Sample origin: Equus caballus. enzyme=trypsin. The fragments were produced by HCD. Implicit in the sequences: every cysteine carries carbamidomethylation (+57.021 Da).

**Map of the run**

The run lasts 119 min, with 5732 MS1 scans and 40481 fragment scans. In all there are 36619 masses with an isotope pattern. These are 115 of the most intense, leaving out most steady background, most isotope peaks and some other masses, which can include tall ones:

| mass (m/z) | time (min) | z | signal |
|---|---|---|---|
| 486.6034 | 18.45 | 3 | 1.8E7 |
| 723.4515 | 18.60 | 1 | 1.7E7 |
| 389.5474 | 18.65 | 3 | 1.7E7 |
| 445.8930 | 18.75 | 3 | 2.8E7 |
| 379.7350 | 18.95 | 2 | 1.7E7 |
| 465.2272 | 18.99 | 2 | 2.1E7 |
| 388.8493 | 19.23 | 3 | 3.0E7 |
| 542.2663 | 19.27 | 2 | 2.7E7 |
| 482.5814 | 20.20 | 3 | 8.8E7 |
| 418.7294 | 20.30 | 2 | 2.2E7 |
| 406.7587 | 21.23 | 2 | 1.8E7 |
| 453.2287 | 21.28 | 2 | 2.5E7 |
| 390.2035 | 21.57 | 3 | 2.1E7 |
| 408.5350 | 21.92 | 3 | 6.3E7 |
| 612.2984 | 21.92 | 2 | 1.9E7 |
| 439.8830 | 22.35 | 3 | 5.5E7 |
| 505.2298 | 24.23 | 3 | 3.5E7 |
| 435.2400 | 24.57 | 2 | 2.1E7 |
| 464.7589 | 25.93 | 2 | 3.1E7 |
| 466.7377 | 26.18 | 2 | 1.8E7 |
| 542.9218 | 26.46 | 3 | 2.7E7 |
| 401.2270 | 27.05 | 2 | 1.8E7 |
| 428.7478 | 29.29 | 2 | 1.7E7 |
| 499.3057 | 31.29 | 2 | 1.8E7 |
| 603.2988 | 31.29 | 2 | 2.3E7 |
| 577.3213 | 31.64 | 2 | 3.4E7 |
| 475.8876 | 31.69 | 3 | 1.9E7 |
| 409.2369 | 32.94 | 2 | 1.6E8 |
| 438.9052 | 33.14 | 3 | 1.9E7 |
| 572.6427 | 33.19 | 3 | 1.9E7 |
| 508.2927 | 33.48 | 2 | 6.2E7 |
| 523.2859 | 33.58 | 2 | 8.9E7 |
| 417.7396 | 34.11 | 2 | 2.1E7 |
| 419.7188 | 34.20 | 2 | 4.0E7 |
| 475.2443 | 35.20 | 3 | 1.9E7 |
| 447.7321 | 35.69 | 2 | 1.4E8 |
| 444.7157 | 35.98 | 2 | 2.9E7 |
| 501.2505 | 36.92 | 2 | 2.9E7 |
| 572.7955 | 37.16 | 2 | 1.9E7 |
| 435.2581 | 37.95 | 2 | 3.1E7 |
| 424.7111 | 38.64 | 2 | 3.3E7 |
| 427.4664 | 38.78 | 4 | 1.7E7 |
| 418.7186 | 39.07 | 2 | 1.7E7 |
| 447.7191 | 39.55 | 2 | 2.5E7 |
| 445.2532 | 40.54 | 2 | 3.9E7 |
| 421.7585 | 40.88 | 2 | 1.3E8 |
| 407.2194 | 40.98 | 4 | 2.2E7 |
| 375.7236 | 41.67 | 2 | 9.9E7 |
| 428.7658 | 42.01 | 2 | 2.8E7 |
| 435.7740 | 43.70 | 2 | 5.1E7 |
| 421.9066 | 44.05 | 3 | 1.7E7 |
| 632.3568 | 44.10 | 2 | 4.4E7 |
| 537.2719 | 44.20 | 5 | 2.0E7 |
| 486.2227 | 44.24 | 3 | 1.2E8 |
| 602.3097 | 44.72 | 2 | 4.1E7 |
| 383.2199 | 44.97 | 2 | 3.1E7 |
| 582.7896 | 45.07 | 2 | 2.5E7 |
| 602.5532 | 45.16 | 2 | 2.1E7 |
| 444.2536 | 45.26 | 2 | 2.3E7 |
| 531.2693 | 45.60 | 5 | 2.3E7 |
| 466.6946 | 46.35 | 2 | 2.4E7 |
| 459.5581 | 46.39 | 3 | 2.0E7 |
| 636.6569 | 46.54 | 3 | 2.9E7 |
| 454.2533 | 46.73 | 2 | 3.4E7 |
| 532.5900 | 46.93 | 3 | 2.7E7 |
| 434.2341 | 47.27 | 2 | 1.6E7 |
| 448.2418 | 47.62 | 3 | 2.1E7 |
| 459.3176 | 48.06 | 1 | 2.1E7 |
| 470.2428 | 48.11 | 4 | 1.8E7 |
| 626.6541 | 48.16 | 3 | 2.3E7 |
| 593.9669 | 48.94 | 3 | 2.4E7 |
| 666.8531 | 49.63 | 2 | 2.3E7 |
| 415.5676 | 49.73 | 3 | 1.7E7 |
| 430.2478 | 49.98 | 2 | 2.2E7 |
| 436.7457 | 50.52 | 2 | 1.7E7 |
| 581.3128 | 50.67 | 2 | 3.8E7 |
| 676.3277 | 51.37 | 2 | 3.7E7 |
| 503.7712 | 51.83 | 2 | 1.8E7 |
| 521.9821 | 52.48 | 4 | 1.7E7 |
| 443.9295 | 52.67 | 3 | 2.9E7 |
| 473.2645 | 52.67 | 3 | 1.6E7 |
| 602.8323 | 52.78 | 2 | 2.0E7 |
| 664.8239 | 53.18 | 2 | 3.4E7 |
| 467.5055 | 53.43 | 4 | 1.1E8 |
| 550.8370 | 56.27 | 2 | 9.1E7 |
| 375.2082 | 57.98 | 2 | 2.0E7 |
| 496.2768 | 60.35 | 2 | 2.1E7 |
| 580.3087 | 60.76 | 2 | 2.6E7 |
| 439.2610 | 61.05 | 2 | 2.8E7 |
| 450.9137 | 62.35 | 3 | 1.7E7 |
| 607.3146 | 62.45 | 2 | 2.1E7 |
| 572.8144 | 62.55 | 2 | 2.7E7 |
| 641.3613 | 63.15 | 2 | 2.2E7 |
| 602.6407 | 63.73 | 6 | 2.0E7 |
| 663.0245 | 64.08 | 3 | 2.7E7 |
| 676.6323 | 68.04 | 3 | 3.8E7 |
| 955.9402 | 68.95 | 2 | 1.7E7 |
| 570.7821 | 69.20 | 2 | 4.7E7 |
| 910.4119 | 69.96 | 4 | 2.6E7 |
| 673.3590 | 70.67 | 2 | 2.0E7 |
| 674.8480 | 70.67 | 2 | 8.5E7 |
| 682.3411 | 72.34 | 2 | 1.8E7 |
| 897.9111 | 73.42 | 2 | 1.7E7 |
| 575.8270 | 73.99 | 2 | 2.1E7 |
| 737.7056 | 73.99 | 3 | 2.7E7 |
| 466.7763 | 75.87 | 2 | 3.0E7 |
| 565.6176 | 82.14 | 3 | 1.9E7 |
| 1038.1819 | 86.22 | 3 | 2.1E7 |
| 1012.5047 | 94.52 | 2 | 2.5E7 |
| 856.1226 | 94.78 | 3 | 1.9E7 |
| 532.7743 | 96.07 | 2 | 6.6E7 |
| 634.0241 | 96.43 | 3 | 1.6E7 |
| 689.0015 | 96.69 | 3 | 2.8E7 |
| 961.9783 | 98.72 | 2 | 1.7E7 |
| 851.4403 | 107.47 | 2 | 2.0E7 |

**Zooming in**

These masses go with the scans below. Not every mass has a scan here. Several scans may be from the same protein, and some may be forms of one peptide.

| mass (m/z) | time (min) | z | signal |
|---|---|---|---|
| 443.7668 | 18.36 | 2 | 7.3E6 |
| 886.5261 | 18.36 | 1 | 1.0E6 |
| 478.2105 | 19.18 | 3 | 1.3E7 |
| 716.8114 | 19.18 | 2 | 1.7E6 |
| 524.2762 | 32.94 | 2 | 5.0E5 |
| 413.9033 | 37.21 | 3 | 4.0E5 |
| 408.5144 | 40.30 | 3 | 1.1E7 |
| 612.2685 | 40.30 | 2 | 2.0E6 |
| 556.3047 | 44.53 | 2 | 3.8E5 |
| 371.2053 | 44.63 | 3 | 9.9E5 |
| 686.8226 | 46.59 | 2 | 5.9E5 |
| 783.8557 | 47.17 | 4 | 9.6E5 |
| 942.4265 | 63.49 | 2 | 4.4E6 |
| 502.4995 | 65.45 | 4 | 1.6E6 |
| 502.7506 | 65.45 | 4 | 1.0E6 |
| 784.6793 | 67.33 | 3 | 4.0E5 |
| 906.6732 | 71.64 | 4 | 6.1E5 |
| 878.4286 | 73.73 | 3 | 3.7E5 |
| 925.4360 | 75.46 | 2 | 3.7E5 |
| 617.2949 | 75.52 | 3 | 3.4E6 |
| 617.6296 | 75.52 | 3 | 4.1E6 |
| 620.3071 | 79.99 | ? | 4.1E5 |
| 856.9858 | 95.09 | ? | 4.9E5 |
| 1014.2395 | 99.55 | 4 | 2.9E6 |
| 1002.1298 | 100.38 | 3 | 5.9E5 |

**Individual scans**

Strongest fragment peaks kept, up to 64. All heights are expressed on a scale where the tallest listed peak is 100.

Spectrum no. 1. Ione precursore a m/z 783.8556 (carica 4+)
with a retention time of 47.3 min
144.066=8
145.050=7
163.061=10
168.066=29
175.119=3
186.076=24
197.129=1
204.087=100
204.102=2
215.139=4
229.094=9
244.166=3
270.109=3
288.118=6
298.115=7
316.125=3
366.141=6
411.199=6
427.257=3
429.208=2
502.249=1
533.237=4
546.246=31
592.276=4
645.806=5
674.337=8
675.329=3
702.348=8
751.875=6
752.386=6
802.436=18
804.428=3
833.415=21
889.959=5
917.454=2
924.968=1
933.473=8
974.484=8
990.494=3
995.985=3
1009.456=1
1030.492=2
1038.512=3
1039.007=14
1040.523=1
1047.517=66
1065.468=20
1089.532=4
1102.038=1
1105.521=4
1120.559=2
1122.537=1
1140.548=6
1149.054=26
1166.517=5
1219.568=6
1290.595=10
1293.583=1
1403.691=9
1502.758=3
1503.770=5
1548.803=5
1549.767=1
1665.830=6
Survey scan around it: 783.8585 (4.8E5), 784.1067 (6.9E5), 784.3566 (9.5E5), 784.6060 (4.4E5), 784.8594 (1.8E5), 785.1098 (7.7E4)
Explained peaks: ox HexNAc fragment at 144.066, ox HexNAc-2H2O at 168.066, y1 at 175.119, ox HexNAc-H2O at 186.076, ox HexNAc at 204.087, b2 at 229.094, b3-H2O at 298.115, b3 at 316.125, ox HexHexNAc at 366.141, b4-H2O at 411.199, b4 at 429.208, y4 at 546.246, b5 at 592.276, y11²⁺ at 645.806, y5 at 674.337, y12²⁺ at 702.348, y13²⁺ at 751.875, y6 at 802.436, b7 at 804.428, y14²⁺ at 833.415, y15²⁺ at 889.959, y7 at 917.454, y16-NH3²⁺ at 924.968, y16²⁺ at 933.473, y8 at 974.484, y17²⁺ at 990.494, Y0²⁺ at 1047.517, y9 at 1105.521, Y1²⁺ at 1149.054, y10 at 1219.568, y11 at 1290.595, y12 at 1403.691, y13 at 1502.758, y13 13C at 1503.770, y14 at 1665.830
Interpretation: NNSIYVLANMGDKKPCNR, glycosylated (about 1038 Da of glycan, composition uncertain), fairly high
Source protein: Vanin 2 (VNN1, A0A5F5Q314)

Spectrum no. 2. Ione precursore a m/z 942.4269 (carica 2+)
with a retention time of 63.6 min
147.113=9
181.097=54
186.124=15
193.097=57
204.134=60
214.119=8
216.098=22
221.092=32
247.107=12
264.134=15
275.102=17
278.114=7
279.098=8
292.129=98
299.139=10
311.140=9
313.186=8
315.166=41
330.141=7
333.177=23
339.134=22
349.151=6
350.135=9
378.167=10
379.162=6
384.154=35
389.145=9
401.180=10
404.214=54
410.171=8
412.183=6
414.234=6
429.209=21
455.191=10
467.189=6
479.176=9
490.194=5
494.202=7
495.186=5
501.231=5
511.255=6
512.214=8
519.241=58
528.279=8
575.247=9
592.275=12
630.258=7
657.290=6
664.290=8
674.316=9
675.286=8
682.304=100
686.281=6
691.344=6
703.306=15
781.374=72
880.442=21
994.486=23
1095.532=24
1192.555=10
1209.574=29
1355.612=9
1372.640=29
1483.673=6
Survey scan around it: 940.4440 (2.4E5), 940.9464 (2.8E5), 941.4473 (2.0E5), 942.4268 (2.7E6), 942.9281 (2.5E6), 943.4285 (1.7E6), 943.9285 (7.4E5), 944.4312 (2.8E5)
Explained peaks: y1 at 147.113, y2-H2O at 186.124, a2 at 193.097, y2 at 204.134, int NV at 214.119, int NT at 216.098, b2 at 221.092, int YQ-CO at 264.134, int YN at 278.114, int YD at 279.098, int YQ at 292.129, int NVV at 313.186, y3-H2O at 315.166, int NTN at 330.141, y3 at 333.177, int YDA at 350.135, int VYD at 378.167, int YNT at 379.162, b3 at 384.154, y4 at 404.214, int TNVV at 414.234, int NTNV at 429.209, int YYQ at 455.191, int YDAE at 479.176, b4-H2O at 494.202, b4-NH3 at 495.186, y5-H2O at 501.231, b4 at 512.214, y5 at 519.241, y6-H2O at 664.290, y6 at 682.304, y7 at 781.374, y8 at 880.442, y9 at 994.486, y10 at 1095.532, y11-NH3 at 1192.555, y11 at 1209.574, y12-NH3 at 1355.612, y12 at 1372.640, y13-NH3 at 1483.673
Interpretation: GYYQYNTNVVYDAEGK, high
Source protein: Vanin 2 (VNN1, A0A5F5Q314)

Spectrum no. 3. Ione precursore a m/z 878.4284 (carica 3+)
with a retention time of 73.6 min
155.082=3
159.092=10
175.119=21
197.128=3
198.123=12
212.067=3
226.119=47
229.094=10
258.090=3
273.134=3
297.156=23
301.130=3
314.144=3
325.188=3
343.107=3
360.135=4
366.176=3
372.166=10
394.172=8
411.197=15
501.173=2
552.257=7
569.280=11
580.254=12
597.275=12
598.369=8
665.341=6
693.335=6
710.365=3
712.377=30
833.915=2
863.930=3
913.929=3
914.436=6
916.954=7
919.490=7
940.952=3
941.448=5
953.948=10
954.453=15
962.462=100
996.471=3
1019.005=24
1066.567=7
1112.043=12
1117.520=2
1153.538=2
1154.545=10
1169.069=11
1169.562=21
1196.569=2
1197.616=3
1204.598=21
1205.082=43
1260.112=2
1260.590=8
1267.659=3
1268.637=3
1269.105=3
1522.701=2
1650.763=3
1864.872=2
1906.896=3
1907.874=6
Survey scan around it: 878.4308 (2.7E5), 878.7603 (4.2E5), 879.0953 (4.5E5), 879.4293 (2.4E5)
Explained peaks: imm. W at 159.092, y1 at 175.119, int PV at 197.128, a2 at 198.123, b2 at 226.119, int PC at 258.090, int NW-CO at 273.134, b3 at 297.156, int NW at 301.130, int QAN at 314.144, int PVQ at 325.188, int ANW at 372.166, b4-NH3 at 394.172, b4 at 411.197, int PCQD at 501.173, a5 at 569.280, b5-NH3 at 580.254, b5 at 597.275, y5 at 598.369, b6-NH3 at 693.335, b6 at 710.365, y12²⁺ at 712.377, y14²⁺ at 833.915, y15²⁺ at 913.929, y8 at 919.490, y16-NH3²⁺ at 953.948, y16-NH3²⁺ 13C at 954.453, y16²⁺ at 962.462, y17²⁺ at 1019.005, y9 at 1066.567, y18²⁺ at 1112.043, y19²⁺ at 1169.069, y19²⁺ 13C at 1169.562, y21-NH3²⁺ at 1260.112, y16-NH3 at 1906.896
Interpretation: PQANWIPCQDSNRFGYTPVQVR, high
Source protein: Vanin 2 (VNN1, A0A5F5Q314)

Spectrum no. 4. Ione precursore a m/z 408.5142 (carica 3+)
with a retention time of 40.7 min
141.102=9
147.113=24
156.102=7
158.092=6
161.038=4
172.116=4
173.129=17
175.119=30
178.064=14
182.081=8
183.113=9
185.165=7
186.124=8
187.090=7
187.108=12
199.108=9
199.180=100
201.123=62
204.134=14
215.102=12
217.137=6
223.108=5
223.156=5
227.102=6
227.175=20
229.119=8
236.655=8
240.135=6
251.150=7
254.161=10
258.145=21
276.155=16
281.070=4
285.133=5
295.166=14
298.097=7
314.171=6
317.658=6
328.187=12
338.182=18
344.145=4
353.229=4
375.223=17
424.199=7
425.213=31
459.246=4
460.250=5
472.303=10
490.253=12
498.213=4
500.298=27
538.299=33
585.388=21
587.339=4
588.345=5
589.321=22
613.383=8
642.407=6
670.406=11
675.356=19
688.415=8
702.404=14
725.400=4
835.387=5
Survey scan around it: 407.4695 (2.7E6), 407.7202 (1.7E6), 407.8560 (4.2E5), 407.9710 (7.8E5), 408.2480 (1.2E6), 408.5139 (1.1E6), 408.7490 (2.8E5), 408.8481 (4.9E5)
Explained peaks: y1-NH3 at 158.092, y1 at 175.119, a2 at 201.123, b2 at 229.119, y2 at 338.182, y3 at 425.213, y7²⁺ at 498.213, y4 at 538.299, y5 at 675.356, y6 at 835.387
Interpretation: DLCCHLSYR, high
Source protein: Vanin 2 (VNN1, A0A5F5Q314)

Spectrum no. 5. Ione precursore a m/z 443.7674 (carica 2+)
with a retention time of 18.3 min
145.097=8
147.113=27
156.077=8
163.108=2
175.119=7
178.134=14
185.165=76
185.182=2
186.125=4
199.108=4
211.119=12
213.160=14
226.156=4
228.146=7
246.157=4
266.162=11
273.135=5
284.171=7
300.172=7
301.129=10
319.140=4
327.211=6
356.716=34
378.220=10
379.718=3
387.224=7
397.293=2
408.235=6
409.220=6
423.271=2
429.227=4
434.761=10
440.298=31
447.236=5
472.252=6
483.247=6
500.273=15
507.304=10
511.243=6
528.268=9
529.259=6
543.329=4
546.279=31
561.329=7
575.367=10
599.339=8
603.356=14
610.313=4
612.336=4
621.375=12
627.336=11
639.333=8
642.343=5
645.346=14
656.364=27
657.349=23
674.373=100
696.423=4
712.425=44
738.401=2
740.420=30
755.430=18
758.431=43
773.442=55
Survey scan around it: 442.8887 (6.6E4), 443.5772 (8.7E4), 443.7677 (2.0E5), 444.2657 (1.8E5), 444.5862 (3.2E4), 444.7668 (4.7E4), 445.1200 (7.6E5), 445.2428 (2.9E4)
Explained peaks: y1 at 147.113, a2 at 185.165, b2 at 213.160, int AR at 228.146, y2-H2O at 266.162, int YH-CO at 273.135, y2 at 284.171, int YH at 301.129, int VAR at 327.211, y6²⁺ at 387.224, b4-NH3 at 423.271, y3-H2O at 429.227, precursor-H2O²⁺ at 434.761, b4 at 440.298, y3 at 447.236, int ARYH at 528.268, a5 at 575.367, b5 at 603.356, y5-NH3 at 657.349, y5 at 674.373, a6 at 712.425, b6 at 740.420, y6 at 773.442
Interpretation: LVARYHK, high
Source protein: Vanin 2 (VNN1, A0A5F5Q314)

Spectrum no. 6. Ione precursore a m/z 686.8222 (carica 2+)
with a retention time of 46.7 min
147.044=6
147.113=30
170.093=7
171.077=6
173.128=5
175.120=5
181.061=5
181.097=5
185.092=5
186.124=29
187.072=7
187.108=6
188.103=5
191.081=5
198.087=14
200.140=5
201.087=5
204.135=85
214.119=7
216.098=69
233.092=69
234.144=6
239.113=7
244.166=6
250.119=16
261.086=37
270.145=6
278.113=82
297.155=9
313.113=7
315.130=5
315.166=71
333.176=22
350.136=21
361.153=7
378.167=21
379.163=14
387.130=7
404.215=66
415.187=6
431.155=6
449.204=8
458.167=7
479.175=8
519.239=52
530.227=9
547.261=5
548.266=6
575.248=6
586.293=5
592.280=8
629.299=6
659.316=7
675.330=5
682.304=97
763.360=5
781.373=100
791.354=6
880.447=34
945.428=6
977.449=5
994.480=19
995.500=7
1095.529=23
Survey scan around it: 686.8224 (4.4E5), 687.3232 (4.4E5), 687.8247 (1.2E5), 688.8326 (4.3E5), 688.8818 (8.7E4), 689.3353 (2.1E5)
Compared with scan 2, the neutral mass is about 511.21 Da lighter. The peaks in common include scan 2's y3, y4, y5, y6, y7, y8, y9 and y10.
Explained peaks: y1 at 147.113, y2-H2O at 186.124, int DA at 187.072, y2-NH3 at 187.108, int NT-CO at 188.103, int NT-H2O at 198.087, int AE at 201.087, y2 at 204.135, int NV at 214.119, int NT at 216.098, a2 at 250.119, b2-NH3 at 261.086, b2 at 278.113, y3-H2O at 315.166, y3 at 333.176, int YDA at 350.136, b3-H2O at 361.153, int VYD at 378.167, b3 at 379.163, y4 at 404.215, int VYDA at 449.204, int YDAE at 479.175, y5 at 519.239, y10²⁺ at 548.266, b5-NH3 at 575.248, b5 at 592.280, y6 at 682.304, y7-H2O at 763.360, y7 at 781.373, y8 at 880.447, y9-NH3 at 977.449, y9 at 994.480, y10 at 1095.529
Interpretation: YNTNVVYDAEGK, high
Source protein: Vanin 2 (VNN1, A0A5F5Q314)

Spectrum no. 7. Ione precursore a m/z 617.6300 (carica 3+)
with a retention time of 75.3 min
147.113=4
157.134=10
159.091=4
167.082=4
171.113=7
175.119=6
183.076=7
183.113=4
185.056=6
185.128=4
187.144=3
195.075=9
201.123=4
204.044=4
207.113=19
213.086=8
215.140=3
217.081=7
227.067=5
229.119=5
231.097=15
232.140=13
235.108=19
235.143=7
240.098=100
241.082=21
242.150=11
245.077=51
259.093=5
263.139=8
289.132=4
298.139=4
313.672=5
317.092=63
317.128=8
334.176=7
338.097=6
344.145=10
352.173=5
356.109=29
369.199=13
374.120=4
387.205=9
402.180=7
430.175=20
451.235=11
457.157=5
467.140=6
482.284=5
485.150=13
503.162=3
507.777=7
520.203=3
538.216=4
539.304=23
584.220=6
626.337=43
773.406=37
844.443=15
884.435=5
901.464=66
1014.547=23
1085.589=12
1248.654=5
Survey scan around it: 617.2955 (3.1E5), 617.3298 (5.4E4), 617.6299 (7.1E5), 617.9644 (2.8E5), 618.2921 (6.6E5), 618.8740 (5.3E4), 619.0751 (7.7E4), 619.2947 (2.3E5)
Explained peaks: int AL-CO at 157.134, int LG at 171.113, y1 at 175.119, int AL at 185.128, int EV-CO at 201.123, int YA-CO at 207.113, int ED-CO at 217.081, int ED-H2O at 227.067, int EV at 229.119, a2 at 231.097, y2 at 232.140, int YA at 235.108, int VY-CO at 235.143, b2-H2O at 241.082, int ALG at 242.150, int ED at 245.077, b2 at 259.093, int VY at 263.139, y6²⁺ at 313.672, int VYA at 334.176, int DEV at 344.145, y3-NH3 at 352.173, b3-H2O at 356.109, y3 at 369.199, b3 at 374.120, y7²⁺ at 387.205, y9²⁺ at 451.235, y4 at 482.284, b4-H2O at 485.150, b4 at 503.162, y10²⁺ at 507.777, y5 at 539.304, b5-H2O at 584.220, y6 at 626.337, y7 at 773.406, y8 at 844.443, y9-NH3 at 884.435, y9 at 901.464, y10 at 1014.547, y11 at 1085.589, y12 at 1248.654
Interpretation: EEDEVYALGAFSGLHGR at M+1, high
Source protein: Vanin 2 (VNN1, A0A5F5Q314)

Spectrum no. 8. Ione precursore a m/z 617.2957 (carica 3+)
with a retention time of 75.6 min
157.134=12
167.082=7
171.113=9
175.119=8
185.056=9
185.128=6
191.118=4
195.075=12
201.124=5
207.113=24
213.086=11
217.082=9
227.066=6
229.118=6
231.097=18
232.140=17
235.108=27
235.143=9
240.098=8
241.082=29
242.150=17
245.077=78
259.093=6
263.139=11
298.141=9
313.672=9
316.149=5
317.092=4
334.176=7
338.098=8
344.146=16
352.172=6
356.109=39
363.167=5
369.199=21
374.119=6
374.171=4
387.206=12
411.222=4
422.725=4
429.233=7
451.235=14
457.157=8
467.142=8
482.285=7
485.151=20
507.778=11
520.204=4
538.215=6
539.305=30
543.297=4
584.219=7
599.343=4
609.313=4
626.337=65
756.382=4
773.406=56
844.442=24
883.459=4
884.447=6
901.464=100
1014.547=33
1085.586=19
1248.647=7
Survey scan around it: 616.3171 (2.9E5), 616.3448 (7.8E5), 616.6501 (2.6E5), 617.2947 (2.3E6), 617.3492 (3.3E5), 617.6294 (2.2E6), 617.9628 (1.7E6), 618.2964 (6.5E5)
Explained peaks: int AL-CO at 157.134, int LG at 171.113, y1 at 175.119, int AL at 185.128, int EV-CO at 201.124, int YA-CO at 207.113, int ED-CO at 217.082, int ED-H2O at 227.066, int EV at 229.118, a2 at 231.097, y2 at 232.140, int YA at 235.108, int VY-CO at 235.143, b2-H2O at 241.082, int ALG at 242.150, int ED at 245.077, b2 at 259.093, int VY at 263.139, y6²⁺ at 313.672, int VYA at 334.176, int DEV at 344.146, y3-NH3 at 352.172, b3-H2O at 356.109, int GAFS at 363.167, y3 at 369.199, b3 at 374.119, y7²⁺ at 387.206, y8²⁺ at 422.725, y9²⁺ at 451.235, y4 at 482.285, b4-H2O at 485.151, y10²⁺ at 507.778, y5 at 539.305, y11²⁺ at 543.297, b5-H2O at 584.219, y6-NH3 at 609.313, y6 at 626.337, y7-NH3 at 756.382, y7 at 773.406, y8 at 844.442, y9-H2O at 883.459, y9 at 901.464, y10 at 1014.547, y11 at 1085.586, y12 at 1248.647
Interpretation: EEDEVYALGAFSGLHGR, high
Source protein: Vanin 2 (VNN1, A0A5F5Q314)

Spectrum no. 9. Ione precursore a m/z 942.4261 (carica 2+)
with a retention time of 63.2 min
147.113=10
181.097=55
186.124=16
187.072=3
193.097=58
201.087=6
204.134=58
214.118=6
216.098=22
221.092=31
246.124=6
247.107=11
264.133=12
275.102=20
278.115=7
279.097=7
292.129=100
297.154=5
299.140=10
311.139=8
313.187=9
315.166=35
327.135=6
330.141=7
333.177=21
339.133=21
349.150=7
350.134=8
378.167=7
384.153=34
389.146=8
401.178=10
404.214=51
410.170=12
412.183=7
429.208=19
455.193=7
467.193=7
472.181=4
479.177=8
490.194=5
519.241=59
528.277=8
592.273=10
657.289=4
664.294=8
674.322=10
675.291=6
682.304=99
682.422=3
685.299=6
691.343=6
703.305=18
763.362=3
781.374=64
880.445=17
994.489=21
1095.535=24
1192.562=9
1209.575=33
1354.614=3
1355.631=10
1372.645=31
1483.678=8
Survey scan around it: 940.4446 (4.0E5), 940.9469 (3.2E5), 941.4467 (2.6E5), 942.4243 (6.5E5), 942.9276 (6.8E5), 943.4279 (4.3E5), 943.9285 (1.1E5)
The same precursor as scan 2 and at about the same time. The peaks in common include scan 2's y5, y6, y7, y8, y9, y10, y11 and y12.
Explained peaks: y1 at 147.113, y2-H2O at 186.124, int DA at 187.072, a2 at 193.097, int AE at 201.087, y2 at 204.134, int NV at 214.118, int NT at 216.098, b2 at 221.092, int YQ-CO at 264.133, int YN at 278.115, int YD at 279.097, int YQ at 292.129, int YY-CO at 299.140, int NVV at 313.187, y3-H2O at 315.166, int YY at 327.135, int NTN at 330.141, y3 at 333.177, int YDA at 350.134, int VYD at 378.167, b3 at 384.153, y4 at 404.214, int NTNV at 429.208, int YYQ at 455.193, int YDAE at 479.177, y5 at 519.241, y6-H2O at 664.294, y6 at 682.304, y7-H2O at 763.362, y7 at 781.374, y8 at 880.445, y9 at 994.489, y10 at 1095.535, y11 at 1209.575, y12 at 1372.645, y13-NH3 at 1483.678
Interpretation: GYYQYNTNVVYDAEGK, high
Source protein: Vanin 2 (VNN1, A0A5F5Q314)

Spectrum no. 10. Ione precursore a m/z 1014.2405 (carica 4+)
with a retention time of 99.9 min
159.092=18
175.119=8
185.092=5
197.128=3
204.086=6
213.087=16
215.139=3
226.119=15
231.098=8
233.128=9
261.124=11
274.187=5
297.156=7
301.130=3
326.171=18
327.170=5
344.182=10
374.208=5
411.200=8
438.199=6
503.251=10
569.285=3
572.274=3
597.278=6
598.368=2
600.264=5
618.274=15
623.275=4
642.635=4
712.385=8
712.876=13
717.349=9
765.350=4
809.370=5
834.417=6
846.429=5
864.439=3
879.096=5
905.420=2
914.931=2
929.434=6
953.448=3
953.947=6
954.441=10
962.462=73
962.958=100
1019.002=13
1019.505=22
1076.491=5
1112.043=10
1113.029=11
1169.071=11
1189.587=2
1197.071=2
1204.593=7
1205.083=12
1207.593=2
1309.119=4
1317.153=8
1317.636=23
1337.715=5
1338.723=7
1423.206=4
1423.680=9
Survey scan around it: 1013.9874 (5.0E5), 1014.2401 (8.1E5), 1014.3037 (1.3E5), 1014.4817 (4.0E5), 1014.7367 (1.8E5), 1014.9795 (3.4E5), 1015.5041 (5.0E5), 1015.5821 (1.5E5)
Explained peaks: imm. W at 159.092, y1 at 175.119, b2-H2O at 213.087, b2 at 231.098, y2 at 274.187, int PQA at 297.156, b3-H2O at 326.171, b3 at 344.182, int PYL at 374.208, int PQAN at 411.200, int PDPQ at 438.199, int PYLE at 503.251, int PQANW at 597.278, y5 at 598.368, int PYLED at 618.274, int PDPQAN at 623.275, y12²⁺ at 712.385, int PYLEDV at 717.349, b7-H2O at 846.429, b7 at 864.439, y15-NH3²⁺ at 905.420, y16-H2O²⁺ at 953.448, y16-NH3²⁺ at 953.947, y16-NH3²⁺ 13C at 954.441, y16²⁺ at 962.462, y16²⁺ 13C at 962.958, y17²⁺ at 1019.002, y17²⁺ 13C at 1019.505, y18²⁺ at 1112.043, y19²⁺ at 1169.071, b10-H2O at 1189.587, y20²⁺ at 1204.593, b10 at 1207.593, y22²⁺ at 1317.153
Interpretation: ETIFPYLEDVPDPQANWIPCQDSNRFGYTPVQVR at M+2, medium / ETIFPYLEDVPDPQ(+0.98)ANWIPCQDSNRFGYTPVQVR at M+1, very low / ETIFPYLEDVPDPQAN(+0.98)WIPCQDSNRFGYTPVQVR at M+1, very low
Deamidation and a 13C precursor both add about 1 Da.
Source protein: Vanin 2 (VNN1, A0A5F5Q314)

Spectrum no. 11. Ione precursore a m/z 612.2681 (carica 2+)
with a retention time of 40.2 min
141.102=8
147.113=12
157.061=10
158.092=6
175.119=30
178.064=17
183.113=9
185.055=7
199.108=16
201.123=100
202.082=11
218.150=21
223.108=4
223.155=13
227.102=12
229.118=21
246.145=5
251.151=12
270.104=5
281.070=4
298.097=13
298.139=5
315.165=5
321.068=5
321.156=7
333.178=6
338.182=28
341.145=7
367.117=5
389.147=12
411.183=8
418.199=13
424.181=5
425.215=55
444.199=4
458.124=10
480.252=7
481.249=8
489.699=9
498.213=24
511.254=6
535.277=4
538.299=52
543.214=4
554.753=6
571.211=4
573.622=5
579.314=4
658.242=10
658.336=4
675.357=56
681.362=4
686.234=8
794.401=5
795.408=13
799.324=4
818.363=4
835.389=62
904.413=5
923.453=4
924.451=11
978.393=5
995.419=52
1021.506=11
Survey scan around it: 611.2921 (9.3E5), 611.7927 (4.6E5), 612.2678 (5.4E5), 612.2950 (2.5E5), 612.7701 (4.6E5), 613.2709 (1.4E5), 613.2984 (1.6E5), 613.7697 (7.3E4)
The same neutral mass as scan 4, in a different charge state. Shared peaks include scan 4's b2, y1, y2, y3, y4, y5, y6 and y7²⁺.
Explained peaks: y1-NH3 at 158.092, y1 at 175.119, a2 at 201.123, int HL-CO at 223.155, b2 at 229.118, int HL at 251.151, int CH-CO at 270.104, int CH at 298.097, int CC at 321.068, y2-NH3 at 321.156, y2 at 338.182, b3 at 389.147, int CHL at 411.183, y6²⁺ at 418.199, y3 at 425.215, int CCH at 458.124, y7-NH3²⁺ at 489.699, y7²⁺ at 498.213, y4 at 538.299, y8²⁺ at 554.753, int LCCH at 571.211, a5 at 658.242, y5-NH3 at 658.336, y5 at 675.357, b5 at 686.234, b6 at 799.324, y6-NH3 at 818.363, y6 at 835.389, y7-NH3 at 978.393, y7 at 995.419
Interpretation: DLCCHLSYR, high
Source protein: Vanin 2 (VNN1, A0A5F5Q314)

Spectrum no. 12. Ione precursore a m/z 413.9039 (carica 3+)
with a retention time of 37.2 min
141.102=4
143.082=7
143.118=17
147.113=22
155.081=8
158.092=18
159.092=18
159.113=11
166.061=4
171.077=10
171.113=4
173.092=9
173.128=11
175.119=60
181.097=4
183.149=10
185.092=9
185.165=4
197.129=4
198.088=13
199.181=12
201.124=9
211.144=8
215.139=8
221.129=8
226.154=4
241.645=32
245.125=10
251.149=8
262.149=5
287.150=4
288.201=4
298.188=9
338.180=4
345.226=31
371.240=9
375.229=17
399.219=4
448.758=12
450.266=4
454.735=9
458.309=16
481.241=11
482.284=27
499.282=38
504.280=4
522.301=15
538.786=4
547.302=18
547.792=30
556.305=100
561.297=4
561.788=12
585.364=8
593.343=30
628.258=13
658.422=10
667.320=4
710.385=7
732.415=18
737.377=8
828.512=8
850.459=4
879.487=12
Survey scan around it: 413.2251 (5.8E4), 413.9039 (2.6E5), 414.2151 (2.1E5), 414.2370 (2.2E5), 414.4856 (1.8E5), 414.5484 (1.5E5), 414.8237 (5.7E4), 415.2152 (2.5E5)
Explained peaks: y1-NH3 at 158.092, int IS-CO at 173.128, y1 at 175.119, int IS at 201.124, y2-NH3 at 245.125, y2 at 262.149, y3 at 375.229, y7²⁺ at 448.758, y8²⁺ at 499.282, y4 at 522.301, y9-H2O²⁺ at 547.302, y9-NH3²⁺ at 547.792, y9²⁺ at 556.305, y5 at 593.343, y6-NH3 at 732.415, y7-NH3 at 879.487
Interpretation: KNTFRAFISR, high
Source protein: Vanin 2 (VNN1, A0A5F5Q314)

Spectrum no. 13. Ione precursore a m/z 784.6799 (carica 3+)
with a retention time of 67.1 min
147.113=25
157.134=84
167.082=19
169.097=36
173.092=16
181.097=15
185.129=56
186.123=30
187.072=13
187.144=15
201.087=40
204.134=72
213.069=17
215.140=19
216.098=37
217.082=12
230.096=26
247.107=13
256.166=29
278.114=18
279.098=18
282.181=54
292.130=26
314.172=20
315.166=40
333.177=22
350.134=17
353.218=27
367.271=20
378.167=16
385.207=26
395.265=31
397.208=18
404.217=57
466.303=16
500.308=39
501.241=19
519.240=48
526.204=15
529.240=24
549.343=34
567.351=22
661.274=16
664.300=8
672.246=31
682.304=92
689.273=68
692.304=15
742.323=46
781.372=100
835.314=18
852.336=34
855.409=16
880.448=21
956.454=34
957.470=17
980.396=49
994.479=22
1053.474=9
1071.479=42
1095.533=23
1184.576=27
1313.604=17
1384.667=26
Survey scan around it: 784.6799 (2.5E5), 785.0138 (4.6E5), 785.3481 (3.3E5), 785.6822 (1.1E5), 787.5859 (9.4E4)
Against scan 2, this peptide measures about 468.18 Da heavier. Shared peaks include that scan's y3, y4, y5, y6, y7, y8, y9 and y10. Moved by the same mass: scan 2's b2 to 689.273 (b6 here), b3 to 852.336 (b7 here), b4 to 980.396 (b8 here).
Explained peaks: y1 at 147.113, y2-H2O at 186.123, y2 at 204.134, a2 at 230.096, y3-H2O at 315.166, y3 at 333.177, int YDA at 350.134, int VYD at 378.167, y4 at 404.217, y5 at 519.240, b5 at 526.204, int PPNGY at 529.240, a6 at 661.274, y6-H2O at 664.300, b6-NH3 at 672.246, y6 at 682.304, b6 at 689.273, int PPNGYY at 692.304, y7 at 781.372, b7-NH3 at 835.314, b7 at 852.336, y8 at 880.448, b8 at 980.396, y9 at 994.479, y10 at 1095.533
Interpretation: CPPNGYYQYNTNVVYDAEGK, high
Source protein: Vanin 2 (VNN1, A0A5F5Q314)

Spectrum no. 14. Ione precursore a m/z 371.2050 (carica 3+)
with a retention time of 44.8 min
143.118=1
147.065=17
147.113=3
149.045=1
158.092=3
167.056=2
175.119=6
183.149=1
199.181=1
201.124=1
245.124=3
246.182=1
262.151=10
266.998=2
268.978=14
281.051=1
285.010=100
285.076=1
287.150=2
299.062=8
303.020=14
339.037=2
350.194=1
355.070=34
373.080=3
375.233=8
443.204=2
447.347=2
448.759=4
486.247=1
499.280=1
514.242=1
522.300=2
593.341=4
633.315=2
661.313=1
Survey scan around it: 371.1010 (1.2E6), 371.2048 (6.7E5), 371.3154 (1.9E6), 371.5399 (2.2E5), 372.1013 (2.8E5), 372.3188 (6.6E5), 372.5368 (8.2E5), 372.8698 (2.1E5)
Against scan 12, the neutral mass is about 128.10 Da lighter. Recurring here: scan 12's y1, y2, y3, y4, y5, y7²⁺ and y8²⁺.
Explained peaks: y1-NH3 at 158.092, y1 at 175.119, y2-NH3 at 245.124, y2 at 262.151, y3 at 375.233, y7²⁺ at 448.759, y8²⁺ at 499.280, y4 at 522.300, y5 at 593.341
Interpretation: NTFRAFISR, high
Source protein: Vanin 2 (VNN1, A0A5F5Q314)

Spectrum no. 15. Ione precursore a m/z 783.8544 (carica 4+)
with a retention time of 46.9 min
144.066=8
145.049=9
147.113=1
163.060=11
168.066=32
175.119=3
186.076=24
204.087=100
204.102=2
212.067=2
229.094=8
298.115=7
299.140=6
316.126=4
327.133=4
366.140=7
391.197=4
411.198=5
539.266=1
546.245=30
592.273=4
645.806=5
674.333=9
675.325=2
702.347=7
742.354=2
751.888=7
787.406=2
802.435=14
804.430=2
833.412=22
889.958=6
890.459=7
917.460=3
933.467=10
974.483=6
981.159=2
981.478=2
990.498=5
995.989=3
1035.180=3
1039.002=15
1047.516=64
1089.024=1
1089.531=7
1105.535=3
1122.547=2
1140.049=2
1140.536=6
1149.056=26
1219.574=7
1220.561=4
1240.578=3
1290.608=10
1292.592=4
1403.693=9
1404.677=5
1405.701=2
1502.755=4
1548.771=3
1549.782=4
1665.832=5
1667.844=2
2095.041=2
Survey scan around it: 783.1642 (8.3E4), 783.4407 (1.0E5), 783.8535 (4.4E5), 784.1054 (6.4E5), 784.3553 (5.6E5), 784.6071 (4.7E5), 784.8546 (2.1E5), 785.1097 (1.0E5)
Explained peaks: ox HexNAc fragment at 144.066, ox HexNAc-2H2O at 168.066, y1 at 175.119, ox HexNAc-H2O at 186.076, ox HexNAc at 204.087, b2-NH3 at 212.067, b2 at 229.094, b3-H2O at 298.115, b3 at 316.126, ox HexHexNAc at 366.140, b4-H2O at 411.198, y4 at 546.245, b5 at 592.273, y11²⁺ at 645.806, y5 at 674.333, y12²⁺ at 702.347, y13²⁺ at 751.888, b7-NH3 at 787.406, y6 at 802.435, b7 at 804.430, y14²⁺ at 833.412, y15²⁺ at 889.958, y15²⁺ 13C at 890.459, y7 at 917.460, y16²⁺ at 933.467, y8 at 974.483, y17-H2O²⁺ at 981.478, y17²⁺ at 990.498, Y0²⁺ at 1047.516, y9 at 1105.535, Y1²⁺ at 1149.056, y10 at 1219.574, y11 at 1290.608, b12 at 1292.592, y12 at 1403.693, y13 at 1502.755, b14 at 1548.771, b14 13C at 1549.782, y14 at 1665.832
Interpretation: NNSIYVLANMGDKKPCNR plus an N-glycan near 1038 Da; its composition is open, fairly high
Source protein: Vanin 2 (VNN1, A0A5F5Q314)

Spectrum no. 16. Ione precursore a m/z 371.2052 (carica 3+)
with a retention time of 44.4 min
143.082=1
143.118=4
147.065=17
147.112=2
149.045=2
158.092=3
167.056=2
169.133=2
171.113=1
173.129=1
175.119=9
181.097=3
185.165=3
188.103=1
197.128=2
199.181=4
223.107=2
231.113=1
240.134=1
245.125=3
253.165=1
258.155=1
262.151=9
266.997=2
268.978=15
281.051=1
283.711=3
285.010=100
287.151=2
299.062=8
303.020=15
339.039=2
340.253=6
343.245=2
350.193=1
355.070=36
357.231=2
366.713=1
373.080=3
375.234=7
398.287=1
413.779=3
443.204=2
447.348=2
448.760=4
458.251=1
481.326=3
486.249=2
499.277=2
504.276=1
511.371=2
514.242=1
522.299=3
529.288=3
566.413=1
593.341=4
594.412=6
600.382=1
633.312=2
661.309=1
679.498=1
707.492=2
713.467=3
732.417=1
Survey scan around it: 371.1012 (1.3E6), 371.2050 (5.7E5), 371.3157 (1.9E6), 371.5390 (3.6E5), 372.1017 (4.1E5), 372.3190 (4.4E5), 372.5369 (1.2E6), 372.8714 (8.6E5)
Same precursor as scan 14 and at about the same time. Recurring here: that scan's y1, y2, y3, y4, y5 and y7²⁺.
Explained peaks: y1-NH3 at 158.092, y1 at 175.119, a2 at 188.103, y2-NH3 at 245.125, y2 at 262.151, y6-NH3²⁺ at 366.713, y3 at 375.234, y7²⁺ at 448.760, y4 at 522.299, y5 at 593.341, y6-NH3 at 732.417
Interpretation: NTFRAFISR, fairly high
Source protein: Vanin 2 (VNN1, A0A5F5Q314)

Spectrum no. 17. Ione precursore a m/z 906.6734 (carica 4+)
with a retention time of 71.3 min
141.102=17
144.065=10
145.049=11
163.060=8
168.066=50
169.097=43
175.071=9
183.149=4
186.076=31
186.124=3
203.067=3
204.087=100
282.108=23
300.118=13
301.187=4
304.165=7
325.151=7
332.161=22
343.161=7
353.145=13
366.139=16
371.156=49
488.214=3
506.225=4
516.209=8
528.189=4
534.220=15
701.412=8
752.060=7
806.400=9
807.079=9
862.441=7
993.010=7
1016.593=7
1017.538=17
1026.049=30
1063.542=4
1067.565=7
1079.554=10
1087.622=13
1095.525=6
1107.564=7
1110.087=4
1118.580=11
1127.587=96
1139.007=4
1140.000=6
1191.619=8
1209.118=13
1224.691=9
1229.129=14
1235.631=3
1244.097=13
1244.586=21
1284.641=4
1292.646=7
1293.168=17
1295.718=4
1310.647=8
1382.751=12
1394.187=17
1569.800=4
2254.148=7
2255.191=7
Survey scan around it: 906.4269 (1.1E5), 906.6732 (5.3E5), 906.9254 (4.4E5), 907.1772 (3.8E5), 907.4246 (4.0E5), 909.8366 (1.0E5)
Explained peaks: int PA-CO at 141.102, ox HexNAc fragment at 144.065, ox HexNAc-2H2O at 168.066, int PA at 169.097, a2 at 175.071, ox HexNAc-H2O at 186.076, y2-H2O at 186.124, b2 at 203.067, ox HexNAc at 204.087, b3-H2O at 282.108, b3 at 300.118, y3 at 301.187, int PAY at 332.161, a4 at 343.161, b4-H2O at 353.145, ox HexHexNAc at 366.139, b4 at 371.156, a5 at 506.225, b5-H2O at 516.209, ox Hex2HexNAc at 528.189, b5 at 534.220, y6 at 701.412, y9 at 1016.593, y19-NH3²⁺ at 1017.538, y19²⁺ at 1026.049, y10 at 1087.622, y20²⁺ at 1107.564, y22²⁺ at 1191.619, y11 at 1224.691, Y0²⁺ at 1292.646, y12 at 1295.718, y13 at 1382.751, Y1²⁺ at 1394.187
Interpretation: DSPAYPTAVNWSAHATTIRPFPGK, glycosylated (about 1038 Da of glycan, composition uncertain), taking the precursor as the M+1 isotope peak, fairly high
Source protein: Vanin 2 (VNN1, A0A5F5Q314)

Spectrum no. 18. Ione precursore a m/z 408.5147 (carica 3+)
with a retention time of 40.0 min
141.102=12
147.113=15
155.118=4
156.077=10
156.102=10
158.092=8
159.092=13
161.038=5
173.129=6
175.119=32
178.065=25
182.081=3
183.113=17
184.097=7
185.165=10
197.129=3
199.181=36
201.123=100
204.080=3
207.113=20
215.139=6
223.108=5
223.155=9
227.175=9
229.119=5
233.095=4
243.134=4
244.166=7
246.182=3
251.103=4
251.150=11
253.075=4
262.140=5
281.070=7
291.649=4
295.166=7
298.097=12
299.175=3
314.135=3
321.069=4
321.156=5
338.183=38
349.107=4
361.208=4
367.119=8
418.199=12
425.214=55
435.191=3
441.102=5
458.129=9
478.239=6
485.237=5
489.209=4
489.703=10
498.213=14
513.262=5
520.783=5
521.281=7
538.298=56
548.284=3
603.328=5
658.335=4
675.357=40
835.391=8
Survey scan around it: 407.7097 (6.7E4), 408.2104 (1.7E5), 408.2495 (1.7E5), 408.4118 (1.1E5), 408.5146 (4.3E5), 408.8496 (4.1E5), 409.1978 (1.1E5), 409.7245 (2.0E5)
Same neutral mass as scan 11, in a different charge state and at about the same time. Recurring here: that scan's y1, y2, y3, y4, y5, y6, y6²⁺ and y7²⁺.
Explained peaks: y1-NH3 at 158.092, y1 at 175.119, a2 at 201.123, int SY-CO at 223.108, int HL-CO at 223.155, b2 at 229.119, int SY at 251.103, int HL at 251.150, int CH at 298.097, int CC at 321.069, y2-NH3 at 321.156, y2 at 338.183, y6²⁺ at 418.199, y3 at 425.214, int CCH at 458.129, y7-H2O²⁺ at 489.209, y7-NH3²⁺ at 489.703, y7²⁺ at 498.213, y4 at 538.298, y5-NH3 at 658.335, y5 at 675.357, y6 at 835.391
Interpretation: DLCCHLSYR, high
Source protein: Vanin 2 (VNN1, A0A5F5Q314)

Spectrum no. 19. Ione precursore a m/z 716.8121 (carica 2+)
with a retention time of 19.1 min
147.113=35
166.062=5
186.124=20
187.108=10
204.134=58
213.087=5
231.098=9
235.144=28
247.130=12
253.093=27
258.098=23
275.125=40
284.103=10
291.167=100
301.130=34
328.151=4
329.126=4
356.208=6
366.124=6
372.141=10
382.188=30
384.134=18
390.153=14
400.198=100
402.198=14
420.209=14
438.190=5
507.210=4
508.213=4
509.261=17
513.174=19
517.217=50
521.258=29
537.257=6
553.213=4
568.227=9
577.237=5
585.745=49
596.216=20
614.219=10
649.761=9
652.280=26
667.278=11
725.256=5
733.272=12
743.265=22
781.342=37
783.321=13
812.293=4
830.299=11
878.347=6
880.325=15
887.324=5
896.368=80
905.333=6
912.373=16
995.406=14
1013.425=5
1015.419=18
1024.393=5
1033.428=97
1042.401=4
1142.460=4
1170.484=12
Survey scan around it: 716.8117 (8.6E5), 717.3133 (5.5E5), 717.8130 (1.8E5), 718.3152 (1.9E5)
Explained peaks: y1 at 147.113, y2-H2O at 186.124, y2-NH3 at 187.108, y2 at 204.134, int ET-H2O at 213.087, int ET at 231.098, a2 at 235.144, int HH-CO at 247.130, int HD at 253.093, int HH at 275.125, y3 at 291.167, int YH at 301.130, b3-H2O at 382.188, int HDM at 384.134, int HHD at 390.153, b3 at 400.198, y4-H2O at 402.198, y4 at 420.209, int YHH at 438.190, b8²⁺ at 507.210, y9-H2O²⁺ at 508.213, a4 at 509.261, int HDME at 513.174, y9²⁺ at 517.217, y5 at 521.258, b4 at 537.257, int YHHD at 553.213, y10-NH3²⁺ at 577.237, y10²⁺ at 585.745, b5 at 652.280, y11²⁺ at 667.278, y7 at 781.342, b6 at 783.321, y8 at 896.368, b7 at 912.373, b8-H2O at 995.406, b8 at 1013.425, y9-H2O at 1015.419, y9 at 1033.428, b9 at 1142.460, y10 at 1170.484
Interpretation: VYHHDMETESGK, high
Source protein: Vanin 2 (VNN1, A0A5F5Q314)

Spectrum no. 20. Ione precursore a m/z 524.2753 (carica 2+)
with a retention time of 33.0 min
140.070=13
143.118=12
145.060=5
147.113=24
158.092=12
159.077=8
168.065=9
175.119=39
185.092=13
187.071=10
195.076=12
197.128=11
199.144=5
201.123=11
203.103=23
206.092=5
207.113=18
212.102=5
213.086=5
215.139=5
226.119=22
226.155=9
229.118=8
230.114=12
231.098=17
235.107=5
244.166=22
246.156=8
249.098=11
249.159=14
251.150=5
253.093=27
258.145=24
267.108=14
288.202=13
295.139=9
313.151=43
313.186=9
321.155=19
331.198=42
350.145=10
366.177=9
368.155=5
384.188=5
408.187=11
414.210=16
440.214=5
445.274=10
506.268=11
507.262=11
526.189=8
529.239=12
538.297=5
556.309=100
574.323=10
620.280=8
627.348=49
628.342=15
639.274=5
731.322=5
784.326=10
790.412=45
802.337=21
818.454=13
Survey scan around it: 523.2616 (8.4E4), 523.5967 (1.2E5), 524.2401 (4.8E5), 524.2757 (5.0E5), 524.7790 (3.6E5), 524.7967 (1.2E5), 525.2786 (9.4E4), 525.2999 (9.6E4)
Explained peaks: b2 at 145.060, y1 at 147.113, y2-H2O at 226.155, y2 at 244.166, b3 at 258.145, int PQS-H2O at 295.139, int PQS at 313.151, y3-H2O at 313.186, y3 at 331.198, int APQS at 384.188, y5-H2O at 538.297, y5 at 556.309, y6 at 627.348, y7 at 790.412
Interpretation: SGIYAPQSPK, high
Source protein: Vanin 2 (VNN1, A0A5F5Q314)

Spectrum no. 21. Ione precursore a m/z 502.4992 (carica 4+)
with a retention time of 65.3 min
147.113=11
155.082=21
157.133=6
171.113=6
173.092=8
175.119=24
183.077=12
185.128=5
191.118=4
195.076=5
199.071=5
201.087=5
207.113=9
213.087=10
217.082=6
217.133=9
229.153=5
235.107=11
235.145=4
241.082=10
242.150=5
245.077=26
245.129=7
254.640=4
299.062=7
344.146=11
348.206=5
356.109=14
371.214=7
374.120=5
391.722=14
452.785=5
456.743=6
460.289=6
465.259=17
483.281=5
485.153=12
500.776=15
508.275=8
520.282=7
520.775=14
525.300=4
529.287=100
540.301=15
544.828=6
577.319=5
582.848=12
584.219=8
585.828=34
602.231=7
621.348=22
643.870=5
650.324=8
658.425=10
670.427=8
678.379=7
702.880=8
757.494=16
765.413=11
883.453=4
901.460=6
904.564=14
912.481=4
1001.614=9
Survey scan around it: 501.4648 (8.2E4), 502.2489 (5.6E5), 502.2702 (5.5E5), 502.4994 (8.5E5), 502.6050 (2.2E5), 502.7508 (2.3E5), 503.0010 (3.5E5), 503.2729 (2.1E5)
Explained peaks: int AL-CO at 157.133, int LG at 171.113, y1 at 175.119, int AL at 185.128, int YA-CO at 207.113, int ED-CO at 217.082, int YA at 235.107, b2-H2O at 241.082, int ALG at 242.150, int ED at 245.077, y4-NH3²⁺ at 254.640, int DEV at 344.146, y6²⁺ at 348.206, b3-H2O at 356.109, y3-NH3 at 371.214, b3 at 374.120, y7²⁺ at 391.722, y8-NH3²⁺ at 456.743, y8²⁺ at 465.259, b4-H2O at 485.153, y9²⁺ at 500.776, y4-NH3 at 508.275, y10-H2O²⁺ at 520.282, y10-NH3²⁺ at 520.775, y4 at 525.300, y10²⁺ at 529.287, y11-NH3²⁺ at 577.319, b5-H2O at 584.219, y11²⁺ at 585.828, b5 at 602.231, y12²⁺ at 621.348, y6-NH3 at 678.379, y13²⁺ at 702.880, y7-NH3 at 765.413, y8-NH3 at 912.481
Interpretation: EEDEVYALGAFSGLHGRR at M+1, high
Source protein: Vanin 2 (VNN1, A0A5F5Q314)

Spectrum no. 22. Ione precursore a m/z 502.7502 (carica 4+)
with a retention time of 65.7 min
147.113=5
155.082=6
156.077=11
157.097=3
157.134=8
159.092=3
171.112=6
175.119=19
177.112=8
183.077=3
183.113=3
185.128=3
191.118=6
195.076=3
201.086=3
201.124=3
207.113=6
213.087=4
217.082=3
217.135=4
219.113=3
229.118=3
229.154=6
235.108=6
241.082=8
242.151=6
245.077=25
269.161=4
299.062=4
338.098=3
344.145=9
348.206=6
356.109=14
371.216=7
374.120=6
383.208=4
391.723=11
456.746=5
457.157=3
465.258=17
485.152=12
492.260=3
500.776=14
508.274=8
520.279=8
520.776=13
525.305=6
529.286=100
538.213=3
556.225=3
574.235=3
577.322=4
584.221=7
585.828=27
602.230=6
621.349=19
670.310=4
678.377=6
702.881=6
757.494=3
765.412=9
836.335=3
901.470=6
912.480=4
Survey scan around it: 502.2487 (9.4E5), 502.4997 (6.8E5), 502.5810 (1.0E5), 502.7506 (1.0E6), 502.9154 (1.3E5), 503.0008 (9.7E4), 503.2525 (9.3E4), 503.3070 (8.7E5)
Explained peaks: int AL-CO at 157.134, int LG at 171.112, y1 at 175.119, int AL at 185.128, int AF-CO at 191.118, int EV-CO at 201.124, int YA-CO at 207.113, int ED-CO at 217.082, int AF at 219.113, int EV at 229.118, int YA at 235.108, b2-H2O at 241.082, int ALG at 242.151, int ED at 245.077, int DEV at 344.145, y6²⁺ at 348.206, b3-H2O at 356.109, y3-NH3 at 371.216, b3 at 374.120, y7-NH3²⁺ at 383.208, y7²⁺ at 391.723, y8-NH3²⁺ at 456.746, y8²⁺ at 465.258, b4-H2O at 485.152, y9-NH3²⁺ at 492.260, y9²⁺ at 500.776, y4-NH3 at 508.274, y10-H2O²⁺ at 520.279, y10-NH3²⁺ at 520.776, y4 at 525.305, y10²⁺ at 529.286, a5 at 574.235, b5-H2O at 584.221, y11²⁺ at 585.828, b5 at 602.230, y12²⁺ at 621.349, y6-NH3 at 678.377, y13²⁺ at 702.881, y7-NH3 at 765.412, b7 at 836.335, y8-NH3 at 912.480
Interpretation: EEDEVYALGAFSGLHGRR at M+2, high
Source protein: Vanin 2 (VNN1, A0A5F5Q314)

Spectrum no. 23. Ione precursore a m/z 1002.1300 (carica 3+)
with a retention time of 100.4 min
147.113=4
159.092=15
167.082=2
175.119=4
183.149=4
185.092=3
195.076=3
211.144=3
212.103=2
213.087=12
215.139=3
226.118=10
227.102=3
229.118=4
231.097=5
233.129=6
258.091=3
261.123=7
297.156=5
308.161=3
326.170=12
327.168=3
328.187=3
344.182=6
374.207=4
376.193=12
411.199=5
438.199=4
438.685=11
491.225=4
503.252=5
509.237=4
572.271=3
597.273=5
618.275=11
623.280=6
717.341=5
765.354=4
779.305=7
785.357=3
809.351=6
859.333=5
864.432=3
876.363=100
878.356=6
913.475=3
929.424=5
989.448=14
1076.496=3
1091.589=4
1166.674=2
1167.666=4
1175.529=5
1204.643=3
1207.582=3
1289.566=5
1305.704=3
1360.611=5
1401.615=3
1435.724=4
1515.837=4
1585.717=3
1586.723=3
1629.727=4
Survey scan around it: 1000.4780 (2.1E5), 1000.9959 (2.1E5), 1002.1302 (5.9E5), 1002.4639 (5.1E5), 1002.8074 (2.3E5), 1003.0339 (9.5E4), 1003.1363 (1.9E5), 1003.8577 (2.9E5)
Explained peaks: imm. W at 159.092, y1 at 175.119, int IP-CO at 183.149, int IP at 211.144, b2-H2O at 213.087, int TI at 215.139, int PQ at 226.118, b2 at 231.097, int PY-CO at 233.129, int PC at 258.091, int PY at 261.123, int PQA at 297.156, b3-H2O at 326.170, b3 at 344.182, int PYL at 374.207, y3 at 376.193, int PQAN at 411.199, int PDPQ at 438.199, y7²⁺ at 438.685, y4 at 491.225, int PYLE at 503.252, int PDPQA at 509.237, int PYLED at 618.275, int PDPQAN at 623.280, int PYLEDV at 717.341, y6 at 779.305, y7-NH3 at 859.333, y7 at 876.363, y8 at 989.448, y9 at 1175.529, b10 at 1207.582, y10 at 1289.566, y11 at 1360.611, y13 at 1585.717, y13 13C at 1586.723
Interpretation: ETIFPYLEDVPDPQANWIPCQDSNR, high
Source protein: Vanin 2 (VNN1, A0A5F5Q314)

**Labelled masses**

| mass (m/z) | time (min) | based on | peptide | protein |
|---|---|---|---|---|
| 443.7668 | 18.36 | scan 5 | LVARYHK | VNN1 |
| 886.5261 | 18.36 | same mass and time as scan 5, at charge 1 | LVARYHK | VNN1 |
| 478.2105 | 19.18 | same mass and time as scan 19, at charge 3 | VYHHDMETESGK | VNN1 |
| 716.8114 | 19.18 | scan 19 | VYHHDMETESGK | VNN1 |
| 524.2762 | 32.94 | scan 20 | SGIYAPQSPK | VNN1 |
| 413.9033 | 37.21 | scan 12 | KNTFRAFISR | VNN1 |
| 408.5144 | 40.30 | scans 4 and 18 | DLCCHLSYR | VNN1 |
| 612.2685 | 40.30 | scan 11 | DLCCHLSYR | VNN1 |
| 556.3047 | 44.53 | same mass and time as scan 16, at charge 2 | NTFRAFISR | VNN1 |
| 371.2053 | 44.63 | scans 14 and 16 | NTFRAFISR | VNN1 |
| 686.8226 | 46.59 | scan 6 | YNTNVVYDAEGK | VNN1 |
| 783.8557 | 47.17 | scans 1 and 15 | NNSIYVLANMGDKKPCNR, glycosylated (about 1038 Da of glycan, composition uncertain) | VNN1 |
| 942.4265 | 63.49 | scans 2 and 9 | GYYQYNTNVVYDAEGK | VNN1 |
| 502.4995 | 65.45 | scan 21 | EEDEVYALGAFSGLHGRR at M+1 | VNN1 |
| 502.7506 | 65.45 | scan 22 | EEDEVYALGAFSGLHGRR at M+2 | VNN1 |
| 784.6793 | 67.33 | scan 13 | CPPNGYYQYNTNVVYDAEGK | VNN1 |
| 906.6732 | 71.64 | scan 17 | DSPAYPTAVNWSAHATTIRPFPGK plus an N-glycan near 1038 Da; its composition is open, taking the precursor as the M+1 isotope peak | VNN1 |
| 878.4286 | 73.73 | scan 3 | PQANWIPCQDSNRFGYTPVQVR | VNN1 |
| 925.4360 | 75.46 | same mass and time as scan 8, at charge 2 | EEDEVYALGAFSGLHGR | VNN1 |
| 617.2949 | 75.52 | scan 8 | EEDEVYALGAFSGLHGR | VNN1 |
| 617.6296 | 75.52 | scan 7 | EEDEVYALGAFSGLHGR at M+1 | VNN1 |
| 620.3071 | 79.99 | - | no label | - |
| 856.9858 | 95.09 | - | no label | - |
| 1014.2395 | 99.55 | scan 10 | ETIFPYLEDVPDPQANWIPCQDSNRFGYTPVQVR at M+2 (uncertain) | VNN1 |
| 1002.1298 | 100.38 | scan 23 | ETIFPYLEDVPDPQANWIPCQDSNR | VNN1 |

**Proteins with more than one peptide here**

- Scans 1, 2, 3, 4, 5, 6, 7, 8, 9, 10, 11, 12, 13, 14, 15, 16, 17, 18, 19, 20, 21, 22 and 23: 16 peptides of Vanin 2 (VNN1, A0A5F5Q314). These scans cover residues 91-124, 131-148, 153-179, 277-298, 310-343, 364-372 and 377-394 of its 517 residues.